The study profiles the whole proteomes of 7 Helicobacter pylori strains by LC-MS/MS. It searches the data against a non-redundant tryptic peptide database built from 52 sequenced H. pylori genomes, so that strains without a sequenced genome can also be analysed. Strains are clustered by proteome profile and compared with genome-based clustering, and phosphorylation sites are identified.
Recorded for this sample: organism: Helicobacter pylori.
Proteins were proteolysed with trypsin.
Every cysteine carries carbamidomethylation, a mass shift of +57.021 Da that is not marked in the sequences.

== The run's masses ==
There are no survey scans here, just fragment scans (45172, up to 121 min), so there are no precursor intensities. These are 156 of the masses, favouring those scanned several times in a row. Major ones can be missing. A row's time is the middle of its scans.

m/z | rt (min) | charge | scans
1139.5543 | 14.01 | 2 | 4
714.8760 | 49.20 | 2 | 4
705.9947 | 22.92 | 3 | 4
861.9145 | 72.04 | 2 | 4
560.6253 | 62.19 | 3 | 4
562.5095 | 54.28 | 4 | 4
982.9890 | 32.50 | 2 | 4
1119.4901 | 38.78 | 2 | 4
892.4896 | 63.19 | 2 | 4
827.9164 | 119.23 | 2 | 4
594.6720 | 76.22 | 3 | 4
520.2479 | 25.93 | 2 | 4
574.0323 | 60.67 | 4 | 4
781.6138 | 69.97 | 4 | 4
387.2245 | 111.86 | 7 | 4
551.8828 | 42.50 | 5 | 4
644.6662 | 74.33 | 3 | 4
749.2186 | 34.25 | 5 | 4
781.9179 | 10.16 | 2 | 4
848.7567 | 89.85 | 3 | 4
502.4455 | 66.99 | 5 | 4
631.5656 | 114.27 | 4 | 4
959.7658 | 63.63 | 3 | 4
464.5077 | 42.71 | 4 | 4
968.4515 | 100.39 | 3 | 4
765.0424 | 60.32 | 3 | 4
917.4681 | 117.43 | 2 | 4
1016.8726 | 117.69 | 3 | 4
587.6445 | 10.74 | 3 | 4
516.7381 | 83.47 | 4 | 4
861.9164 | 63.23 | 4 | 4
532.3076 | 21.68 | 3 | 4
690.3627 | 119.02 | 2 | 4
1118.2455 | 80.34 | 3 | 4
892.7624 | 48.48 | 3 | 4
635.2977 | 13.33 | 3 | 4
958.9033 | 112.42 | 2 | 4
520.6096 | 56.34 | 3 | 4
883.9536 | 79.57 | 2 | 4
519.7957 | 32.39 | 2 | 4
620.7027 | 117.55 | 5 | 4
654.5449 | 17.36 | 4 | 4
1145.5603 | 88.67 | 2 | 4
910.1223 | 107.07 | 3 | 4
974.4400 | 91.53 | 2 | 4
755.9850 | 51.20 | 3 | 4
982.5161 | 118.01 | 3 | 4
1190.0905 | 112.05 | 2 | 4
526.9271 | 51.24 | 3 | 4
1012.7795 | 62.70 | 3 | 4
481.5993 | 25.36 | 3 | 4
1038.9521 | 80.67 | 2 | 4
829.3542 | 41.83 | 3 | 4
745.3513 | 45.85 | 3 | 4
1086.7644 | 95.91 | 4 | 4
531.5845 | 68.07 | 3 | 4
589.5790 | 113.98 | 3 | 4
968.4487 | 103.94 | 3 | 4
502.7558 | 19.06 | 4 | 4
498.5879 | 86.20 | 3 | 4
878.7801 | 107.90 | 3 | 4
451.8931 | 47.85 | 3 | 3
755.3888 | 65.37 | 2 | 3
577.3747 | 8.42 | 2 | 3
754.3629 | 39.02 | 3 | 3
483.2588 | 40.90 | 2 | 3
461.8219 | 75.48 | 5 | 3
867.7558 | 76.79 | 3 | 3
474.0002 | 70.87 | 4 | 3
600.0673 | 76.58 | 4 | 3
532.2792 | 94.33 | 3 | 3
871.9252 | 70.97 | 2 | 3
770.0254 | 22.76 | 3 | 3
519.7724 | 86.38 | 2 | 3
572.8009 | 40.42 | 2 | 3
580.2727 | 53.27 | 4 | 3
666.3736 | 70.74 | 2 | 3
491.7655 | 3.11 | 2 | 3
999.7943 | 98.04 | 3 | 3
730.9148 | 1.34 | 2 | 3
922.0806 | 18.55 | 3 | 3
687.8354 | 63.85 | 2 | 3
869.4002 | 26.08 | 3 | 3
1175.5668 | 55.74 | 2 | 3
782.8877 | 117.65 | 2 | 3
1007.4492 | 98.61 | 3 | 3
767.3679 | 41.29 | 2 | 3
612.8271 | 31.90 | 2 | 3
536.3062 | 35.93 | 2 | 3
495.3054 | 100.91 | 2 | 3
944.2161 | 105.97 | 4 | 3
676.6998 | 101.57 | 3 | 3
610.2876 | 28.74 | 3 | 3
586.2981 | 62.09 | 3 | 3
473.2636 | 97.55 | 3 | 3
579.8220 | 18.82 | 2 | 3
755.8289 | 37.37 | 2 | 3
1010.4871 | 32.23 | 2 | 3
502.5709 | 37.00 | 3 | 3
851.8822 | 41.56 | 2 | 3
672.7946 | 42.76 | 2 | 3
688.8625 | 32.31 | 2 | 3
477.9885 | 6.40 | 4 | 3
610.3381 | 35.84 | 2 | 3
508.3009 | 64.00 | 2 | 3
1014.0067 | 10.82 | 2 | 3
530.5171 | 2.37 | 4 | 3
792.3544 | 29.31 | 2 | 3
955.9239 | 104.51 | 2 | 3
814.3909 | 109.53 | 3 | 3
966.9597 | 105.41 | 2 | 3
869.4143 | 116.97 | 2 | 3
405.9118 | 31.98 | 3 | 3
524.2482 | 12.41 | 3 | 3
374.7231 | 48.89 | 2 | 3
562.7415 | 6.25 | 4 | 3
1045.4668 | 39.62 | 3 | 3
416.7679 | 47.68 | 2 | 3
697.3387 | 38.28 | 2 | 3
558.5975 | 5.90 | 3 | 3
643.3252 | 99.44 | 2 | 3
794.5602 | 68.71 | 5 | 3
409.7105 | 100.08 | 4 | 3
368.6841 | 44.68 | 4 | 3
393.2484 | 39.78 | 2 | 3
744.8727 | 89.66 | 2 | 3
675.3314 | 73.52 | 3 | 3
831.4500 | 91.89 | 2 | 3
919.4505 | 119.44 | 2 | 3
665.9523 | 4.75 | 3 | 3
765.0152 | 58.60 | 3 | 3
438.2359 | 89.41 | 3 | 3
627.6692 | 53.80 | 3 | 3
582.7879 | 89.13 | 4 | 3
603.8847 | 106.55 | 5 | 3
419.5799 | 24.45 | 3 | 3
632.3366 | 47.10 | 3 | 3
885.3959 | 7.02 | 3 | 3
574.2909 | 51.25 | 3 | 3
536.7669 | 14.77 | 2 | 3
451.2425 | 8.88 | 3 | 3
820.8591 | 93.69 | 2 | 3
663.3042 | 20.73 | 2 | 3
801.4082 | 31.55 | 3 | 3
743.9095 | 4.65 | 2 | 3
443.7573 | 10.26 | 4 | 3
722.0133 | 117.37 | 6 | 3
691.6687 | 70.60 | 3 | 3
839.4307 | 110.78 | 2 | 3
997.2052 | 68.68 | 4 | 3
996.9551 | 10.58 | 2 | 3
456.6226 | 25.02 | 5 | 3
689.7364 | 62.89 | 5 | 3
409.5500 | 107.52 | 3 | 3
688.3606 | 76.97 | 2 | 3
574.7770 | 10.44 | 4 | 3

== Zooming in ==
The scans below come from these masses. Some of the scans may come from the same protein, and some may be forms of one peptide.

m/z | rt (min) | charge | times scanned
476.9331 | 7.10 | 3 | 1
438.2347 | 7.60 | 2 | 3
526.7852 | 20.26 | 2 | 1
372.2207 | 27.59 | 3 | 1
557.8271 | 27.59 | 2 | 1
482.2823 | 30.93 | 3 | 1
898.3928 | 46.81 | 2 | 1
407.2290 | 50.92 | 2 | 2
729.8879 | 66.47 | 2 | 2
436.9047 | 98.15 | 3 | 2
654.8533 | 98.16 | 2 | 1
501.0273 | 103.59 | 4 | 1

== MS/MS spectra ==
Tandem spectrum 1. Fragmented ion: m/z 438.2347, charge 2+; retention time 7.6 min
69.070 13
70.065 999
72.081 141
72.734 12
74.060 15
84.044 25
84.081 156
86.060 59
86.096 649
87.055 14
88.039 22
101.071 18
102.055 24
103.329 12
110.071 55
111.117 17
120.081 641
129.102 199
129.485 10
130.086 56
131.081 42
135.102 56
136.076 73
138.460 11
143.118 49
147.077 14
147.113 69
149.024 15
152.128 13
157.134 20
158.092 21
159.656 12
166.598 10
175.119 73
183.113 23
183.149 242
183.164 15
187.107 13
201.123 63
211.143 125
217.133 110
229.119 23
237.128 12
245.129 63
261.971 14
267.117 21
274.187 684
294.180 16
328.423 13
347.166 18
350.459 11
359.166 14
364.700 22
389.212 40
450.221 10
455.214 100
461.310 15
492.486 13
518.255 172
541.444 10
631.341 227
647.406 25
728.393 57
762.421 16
Candidate peptides:
  FPLEDVR, 99%
Identified fragments:
175.119,y1
274.187,y2
389.212,y3
518.255,y4
631.341,y5
728.393,y6
364.700,y6^2+
245.129,b2
158.092,y1-NH3
217.133,a2
183.149,int. PL-CO
211.143,int. PL
455.214,int. PLED
70.065,imm P
72.081,imm V
84.044,imm E-H2O
86.096,imm L/I
88.039,imm D
102.055,imm E
120.081,imm F

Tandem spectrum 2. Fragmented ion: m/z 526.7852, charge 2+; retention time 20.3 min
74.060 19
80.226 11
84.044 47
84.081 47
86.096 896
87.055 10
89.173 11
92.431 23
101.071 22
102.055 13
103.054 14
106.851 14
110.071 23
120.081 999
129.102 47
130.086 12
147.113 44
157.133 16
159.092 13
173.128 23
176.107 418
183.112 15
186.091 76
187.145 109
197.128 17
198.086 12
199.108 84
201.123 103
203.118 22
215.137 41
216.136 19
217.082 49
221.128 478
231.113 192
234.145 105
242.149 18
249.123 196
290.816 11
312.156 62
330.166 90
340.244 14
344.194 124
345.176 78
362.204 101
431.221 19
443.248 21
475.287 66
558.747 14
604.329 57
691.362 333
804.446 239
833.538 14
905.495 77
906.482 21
Candidate peptides:
  FTLSEIQSK, 99%
Identified fragments:
147.113,y1
234.145,y2
475.287,y4
604.329,y5
804.446,y7
905.495,y8
249.123,b2
362.204,b3
691.362,b6
129.102,y1-H2O
130.086,y1-NH3
216.136,y2-H2O
345.176,y3-NH3
231.113,b2-H2O
344.194,b3-H2O
221.128,a2
173.128,int. LS-CO
183.112,int. LS-H2O
187.145,int. TL-CO
197.128,int. TL-H2O
201.123,int. LS
215.137,int. TL
217.082,int. SE
242.149,int. IQ
312.156,int. LSE-H2O
330.166,int. LSE
443.248,int. LSEI
74.060,imm T
84.044,imm E-H2O
84.081,imm K-NH3
86.096,imm L/I
101.071,imm Q
102.055,imm E
120.081,imm F

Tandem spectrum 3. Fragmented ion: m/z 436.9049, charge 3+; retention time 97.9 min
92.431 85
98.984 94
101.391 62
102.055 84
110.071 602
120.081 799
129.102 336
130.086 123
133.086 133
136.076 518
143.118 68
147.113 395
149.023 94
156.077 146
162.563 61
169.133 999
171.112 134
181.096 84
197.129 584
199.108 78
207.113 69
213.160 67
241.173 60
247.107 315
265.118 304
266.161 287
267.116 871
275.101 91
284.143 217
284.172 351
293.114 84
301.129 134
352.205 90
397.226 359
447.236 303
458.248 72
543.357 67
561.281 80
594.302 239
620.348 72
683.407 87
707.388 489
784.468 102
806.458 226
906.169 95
Candidate peptides:
  EYIPVLFYHK, 99%
Identified fragments:
147.113,y1
284.172,y2
447.236,y3
594.302,y4
707.388,y5
806.458,y6
293.114,b2
129.102,y1-H2O
130.086,y1-NH3
266.161,y2-H2O
275.101,b2-H2O
102.055,a1
265.118,a2
169.133,int. PV-CO
197.129,int. PV
213.160,int. VL
301.129,int. YH
561.281,int. LFYH
620.348,int. PVLFY
110.071,imm H
120.081,imm F
136.076,imm Y

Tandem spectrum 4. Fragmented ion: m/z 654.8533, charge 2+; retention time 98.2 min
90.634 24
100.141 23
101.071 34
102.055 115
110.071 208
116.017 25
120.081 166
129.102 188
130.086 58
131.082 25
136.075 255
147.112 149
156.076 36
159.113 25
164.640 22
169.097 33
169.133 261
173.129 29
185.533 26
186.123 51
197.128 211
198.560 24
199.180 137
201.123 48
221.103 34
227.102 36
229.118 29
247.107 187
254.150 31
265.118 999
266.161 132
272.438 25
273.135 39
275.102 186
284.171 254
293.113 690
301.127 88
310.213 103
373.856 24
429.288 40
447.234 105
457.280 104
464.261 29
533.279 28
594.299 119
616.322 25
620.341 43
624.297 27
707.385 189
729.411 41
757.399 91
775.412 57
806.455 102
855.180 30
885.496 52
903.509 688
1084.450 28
The same neutral mass as scan 3, in a different charge state and at about the same time. Shared peaks include that scan's b2, y1, y2, y3, y4, y5 and y6.
Candidate peptides:
  EYIPVLFYHK, 99%
Identified fragments:
147.112,y1
284.171,y2
447.234,y3
594.299,y4
707.385,y5
806.455,y6
903.509,y7
293.113,b2
129.102,y1-H2O
130.086,y1-NH3
266.161,y2-H2O
275.102,b2-H2O
102.055,a1
265.118,a2
169.133,int. PV-CO
197.128,int. PV
273.135,int. YH-CO
301.127,int. YH
310.213,int. IPV
457.280,int. PVLF
620.341,int. PVLFY
757.399,int. PVLFYH
110.071,imm H
120.081,imm F
136.075,imm Y

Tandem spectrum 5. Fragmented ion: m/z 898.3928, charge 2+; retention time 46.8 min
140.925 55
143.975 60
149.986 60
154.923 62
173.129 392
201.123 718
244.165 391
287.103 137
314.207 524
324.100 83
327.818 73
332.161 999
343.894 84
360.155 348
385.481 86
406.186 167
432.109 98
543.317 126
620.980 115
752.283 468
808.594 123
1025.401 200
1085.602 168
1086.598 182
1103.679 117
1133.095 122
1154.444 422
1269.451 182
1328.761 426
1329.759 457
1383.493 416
Candidate peptides:
  SLLVNDECIACDACR, 99%
Identified fragments:
406.186,y3
752.283,y6
1025.401,y8
1154.444,y9
1269.451,y10
1383.493,y11
201.123,b2
314.207,b3
173.129,a2

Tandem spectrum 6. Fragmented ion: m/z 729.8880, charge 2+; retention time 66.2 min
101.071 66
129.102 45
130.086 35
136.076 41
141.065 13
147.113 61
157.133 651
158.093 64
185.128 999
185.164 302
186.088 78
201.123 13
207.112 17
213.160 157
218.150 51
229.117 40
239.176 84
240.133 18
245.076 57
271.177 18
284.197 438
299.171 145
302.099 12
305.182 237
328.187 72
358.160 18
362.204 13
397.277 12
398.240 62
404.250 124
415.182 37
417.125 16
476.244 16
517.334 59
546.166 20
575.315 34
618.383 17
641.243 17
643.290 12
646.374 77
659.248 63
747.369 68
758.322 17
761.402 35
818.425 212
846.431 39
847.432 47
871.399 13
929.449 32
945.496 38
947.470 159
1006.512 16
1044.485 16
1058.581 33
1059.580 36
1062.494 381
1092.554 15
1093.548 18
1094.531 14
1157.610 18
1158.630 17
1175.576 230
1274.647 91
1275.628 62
Candidate peptides:
  AIVLDEGDELVSAK, 99%
Identified fragments:
147.113,y1
218.150,y2
305.182,y3
404.250,y4
517.334,y5
646.374,y6
761.402,y7
818.425,y8
947.470,y9
1062.494,y10
1175.576,y11
1274.647,y12
185.128,b2
284.197,b3
397.277,b4
129.102,y1-H2O
130.086,y1-NH3
201.123,y2-NH3
929.449,y9-H2O
1044.485,y10-H2O
157.133,a2
185.164,int. IV-CO
213.160,int. IV
229.117,int. LD
245.076,int. DE
302.099,int. DEG
328.187,int. VLD
358.160,int. LDE
415.182,int. LDEG
417.125,int. DEGD

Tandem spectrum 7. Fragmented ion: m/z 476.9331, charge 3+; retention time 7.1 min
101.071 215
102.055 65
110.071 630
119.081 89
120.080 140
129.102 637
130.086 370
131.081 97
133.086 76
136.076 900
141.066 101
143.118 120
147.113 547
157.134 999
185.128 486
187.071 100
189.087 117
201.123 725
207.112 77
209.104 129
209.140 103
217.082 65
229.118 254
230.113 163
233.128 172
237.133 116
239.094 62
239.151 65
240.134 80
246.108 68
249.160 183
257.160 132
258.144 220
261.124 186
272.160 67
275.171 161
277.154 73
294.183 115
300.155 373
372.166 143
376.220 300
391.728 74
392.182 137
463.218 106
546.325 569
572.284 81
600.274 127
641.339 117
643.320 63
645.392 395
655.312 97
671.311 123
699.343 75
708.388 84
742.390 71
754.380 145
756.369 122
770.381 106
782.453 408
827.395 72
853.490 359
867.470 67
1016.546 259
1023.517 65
Candidate peptides:
  IADIYAHVGITQK, 99%
Identified fragments:
147.113,y1
275.171,y2
376.220,y3
546.325,y5
645.392,y6
782.453,y7
391.728,y7^2+
853.490,y8
1016.546,y9
185.128,b2
300.155,b3
129.102,y1-H2O
130.086,y1-NH3
257.160,y2-H2O
258.144,y2-NH3
157.134,a2
272.160,a3
187.071,int. AD
201.123,int. DI-CO
209.104,int. AH
209.140,int. HV-CO
229.118,int. DI
230.113,int. TQ
237.133,int. HV
249.160,int. IY-CO
277.154,int. IY
372.166,int. YAH
392.182,int. DIY
463.218,int. ADIY
101.071,imm Q
110.071,imm H
136.076,imm Y

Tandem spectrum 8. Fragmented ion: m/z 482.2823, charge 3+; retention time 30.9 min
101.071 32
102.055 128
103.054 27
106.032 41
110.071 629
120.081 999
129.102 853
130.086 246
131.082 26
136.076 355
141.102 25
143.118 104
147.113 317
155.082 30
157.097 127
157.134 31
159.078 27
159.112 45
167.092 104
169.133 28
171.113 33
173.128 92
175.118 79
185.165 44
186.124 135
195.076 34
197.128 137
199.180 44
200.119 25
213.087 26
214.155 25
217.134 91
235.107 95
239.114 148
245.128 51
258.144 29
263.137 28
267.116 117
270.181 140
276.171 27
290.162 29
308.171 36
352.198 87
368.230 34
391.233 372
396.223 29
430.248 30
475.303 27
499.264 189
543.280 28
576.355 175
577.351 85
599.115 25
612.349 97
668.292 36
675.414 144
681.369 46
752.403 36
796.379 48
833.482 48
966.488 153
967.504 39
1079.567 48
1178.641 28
Candidate peptides:
  HTIFLSAVGKPFK, 99%
Identified fragments:
147.113,y1
391.233,y3
576.355,y5
675.414,y6
833.482,y8
239.114,b2
352.198,b3
499.264,b4
612.349,b5
129.102,y1-H2O
130.086,y1-NH3
276.171,y2-H2O
681.369,b6-H2O
752.403,b7-H2O
131.082,int. SA-CO
143.118,int. AV-CO
159.078,int. SA
171.113,int. AV
186.124,int. GK
217.134,int. PF-CO
245.128,int. PF
258.144,int. SAV
110.071,imm H
120.081,imm F
Another precursor seems to contribute: VGVLIGIKYDNEK [z=3] - b2 157.097, y5 668.292, y6 796.379, y8 966.488, y9 1079.567

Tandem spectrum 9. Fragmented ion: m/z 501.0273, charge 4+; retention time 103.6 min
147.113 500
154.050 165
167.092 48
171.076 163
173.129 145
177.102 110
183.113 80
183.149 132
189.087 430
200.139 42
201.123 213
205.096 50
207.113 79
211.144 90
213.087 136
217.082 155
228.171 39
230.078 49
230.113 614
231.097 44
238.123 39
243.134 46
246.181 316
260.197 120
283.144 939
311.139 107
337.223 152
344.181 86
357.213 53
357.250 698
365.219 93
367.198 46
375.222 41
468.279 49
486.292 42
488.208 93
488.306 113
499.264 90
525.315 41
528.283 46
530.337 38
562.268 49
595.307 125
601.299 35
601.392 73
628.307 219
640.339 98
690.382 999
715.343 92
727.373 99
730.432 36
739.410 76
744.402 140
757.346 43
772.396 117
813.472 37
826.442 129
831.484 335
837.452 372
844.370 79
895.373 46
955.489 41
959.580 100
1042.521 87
Candidate peptides:
  SEDRLNEVVKTELLEVK, 99%
Identified fragments:
147.113,y1
246.181,y2
375.222,y3
488.306,y4
601.392,y5
730.432,y6
831.484,y7
959.580,y8
217.082,b2
488.208,b4
601.299,b5
715.343,b6
844.370,b7
1042.521,b9
228.171,y2-H2O
357.213,y3-H2O
813.472,y7-H2O
189.087,a2
344.181,int. TEL
499.264,int. DRLN

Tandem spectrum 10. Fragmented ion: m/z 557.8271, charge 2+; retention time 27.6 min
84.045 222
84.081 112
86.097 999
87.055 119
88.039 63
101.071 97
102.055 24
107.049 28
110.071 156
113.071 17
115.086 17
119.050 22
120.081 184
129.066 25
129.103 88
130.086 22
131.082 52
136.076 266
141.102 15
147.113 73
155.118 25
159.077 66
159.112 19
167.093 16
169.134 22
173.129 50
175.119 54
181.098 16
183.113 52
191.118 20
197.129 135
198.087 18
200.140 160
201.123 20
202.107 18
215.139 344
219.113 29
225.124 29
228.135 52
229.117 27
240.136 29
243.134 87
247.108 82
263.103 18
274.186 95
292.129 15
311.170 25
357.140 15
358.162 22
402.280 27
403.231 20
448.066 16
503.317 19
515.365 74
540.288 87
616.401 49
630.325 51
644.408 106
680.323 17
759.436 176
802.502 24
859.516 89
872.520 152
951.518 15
Candidate peptides:
  EILDEIVRK, 99%
Identified fragments:
147.113,y1
402.280,y3
515.365,y4
644.408,y5
759.436,y6
872.520,y7
243.134,b2
129.103,y1-H2O
130.086,y1-NH3
225.124,b2-H2O
951.518,b8-NH3
102.055,a1
215.139,a2
201.123,int. LD-CO
229.117,int. LD
358.162,int. LDE
84.045,imm E-H2O
84.081,imm K-NH3
86.097,imm L/I
88.039,imm D

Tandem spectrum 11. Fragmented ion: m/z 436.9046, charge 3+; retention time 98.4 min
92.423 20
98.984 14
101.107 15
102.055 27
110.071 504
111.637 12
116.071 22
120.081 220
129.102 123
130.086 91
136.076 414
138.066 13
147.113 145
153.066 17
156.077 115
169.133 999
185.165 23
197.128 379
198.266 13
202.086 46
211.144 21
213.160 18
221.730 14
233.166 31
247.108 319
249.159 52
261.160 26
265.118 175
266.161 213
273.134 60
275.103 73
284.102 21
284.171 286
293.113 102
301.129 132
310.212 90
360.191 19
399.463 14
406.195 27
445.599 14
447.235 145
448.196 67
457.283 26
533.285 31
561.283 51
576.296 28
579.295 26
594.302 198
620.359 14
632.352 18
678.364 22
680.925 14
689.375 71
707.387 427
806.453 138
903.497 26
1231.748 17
Same neutral mass as scan 4, in a different charge state and at about the same time. Recurring here: scan 4's b2, y1, y2, y3, y4, y5, y6 and y7.
Candidate peptides:
  EYIPVLFYHK, 99%
Identified fragments:
147.113,y1
284.171,y2
447.235,y3
594.302,y4
707.387,y5
806.453,y6
903.497,y7
293.113,b2
406.195,b3
129.102,y1-H2O
130.086,y1-NH3
266.161,y2-H2O
576.296,y4-H2O
275.103,b2-H2O
102.055,a1
265.118,a2
169.133,int. PV-CO
185.165,int. VL-CO
197.128,int. PV
211.144,int. IP
213.160,int. VL
233.166,int. LF-CO
261.160,int. LF
273.134,int. YH-CO
301.129,int. YH
310.212,int. IPV
448.196,int. FYH
457.283,int. PVLF
561.283,int. LFYH
101.107,imm K
110.071,imm H
120.081,imm F
136.076,imm Y

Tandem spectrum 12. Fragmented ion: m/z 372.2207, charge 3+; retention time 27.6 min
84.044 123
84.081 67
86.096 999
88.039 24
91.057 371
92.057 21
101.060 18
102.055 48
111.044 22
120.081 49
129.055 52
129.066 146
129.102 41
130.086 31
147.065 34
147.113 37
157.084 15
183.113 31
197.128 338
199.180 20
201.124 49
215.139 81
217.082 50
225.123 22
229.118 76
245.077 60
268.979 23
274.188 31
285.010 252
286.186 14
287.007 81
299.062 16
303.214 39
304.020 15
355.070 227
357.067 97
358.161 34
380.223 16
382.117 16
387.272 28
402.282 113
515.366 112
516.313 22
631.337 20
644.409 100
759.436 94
Same neutral mass as scan 10, at another charge and at about the same time. Shared peaks include that scan's y1, y3, y4, y5 and y6.
Candidate peptides:
  EILDEIVRK, 99%
Identified fragments:
147.113,y1
303.214,y2
402.282,y3
515.366,y4
644.409,y5
759.436,y6
380.223,y6^2+
129.102,y1-H2O
130.086,y1-NH3
286.186,y2-NH3
225.123,b2-H2O
102.055,a1
215.139,a2
201.124,int. LD-CO
217.082,int. DE-CO
229.118,int. LD
245.077,int. DE
358.161,int. LDE
84.044,imm E-H2O
84.081,imm K-NH3
86.096,imm L/I
88.039,imm D

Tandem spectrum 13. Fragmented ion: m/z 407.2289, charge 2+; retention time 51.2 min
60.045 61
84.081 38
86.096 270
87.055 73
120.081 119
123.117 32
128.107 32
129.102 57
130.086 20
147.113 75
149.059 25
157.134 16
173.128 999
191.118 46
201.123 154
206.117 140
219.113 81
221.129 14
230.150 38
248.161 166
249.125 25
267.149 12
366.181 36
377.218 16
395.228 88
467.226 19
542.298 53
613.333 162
Candidate peptides:
  SLAFFTK, 99%
Identified fragments:
147.113,y1
248.161,y2
395.228,y3
542.298,y4
613.333,y5
201.123,b2
129.102,y1-H2O
130.086,y1-NH3
230.150,y2-H2O
377.218,y3-H2O
60.045,a1
173.128,a2
191.118,int. AF-CO
219.113,int. AF
221.129,int. FT-CO
249.125,int. FT
366.181,int. AFF
467.226,int. AFFT
84.081,imm K-NH3
86.096,imm L/I
120.081,imm F

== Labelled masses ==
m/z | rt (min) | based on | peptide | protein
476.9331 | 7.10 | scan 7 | IADIYAHVGITQK | deoB
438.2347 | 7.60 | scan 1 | FPLEDVR | gyrA
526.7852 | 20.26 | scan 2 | FTLSEIQSK | gyrA
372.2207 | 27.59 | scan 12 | EILDEIVRK | deoB
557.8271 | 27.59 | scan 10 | EILDEIVRK | deoB
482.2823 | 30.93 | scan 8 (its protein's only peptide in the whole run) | HTIFLSAVGKPFK | trmD (rests on one peptide)
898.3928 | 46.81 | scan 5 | SLLVNDECIACDACR | fdx
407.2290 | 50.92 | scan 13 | SLAFFTK | gyrA
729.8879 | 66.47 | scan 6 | AIVLDEGDELVSAK | gyrA
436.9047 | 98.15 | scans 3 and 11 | EYIPVLFYHK | deoB
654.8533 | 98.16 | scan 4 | EYIPVLFYHK | deoB
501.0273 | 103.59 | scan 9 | SEDRLNEVVKTELLEVK | gyrA

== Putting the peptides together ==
- Scans 1, 2, 6, 9 and 13: 5 peptides of DNA gyrase subunit A (gyrA, A0A6S6PDX9). These scans cover residues 416-424, 462-478, 613-619, 641-654 and 675-681 of its 827 residues.
- Scans 3, 4, 7, 10, 11 and 12: 3 peptides of Phosphopentomutase (deoB, P56195). These scans cover residues 129-137, 260-272 and 362-371 of its 413 residues.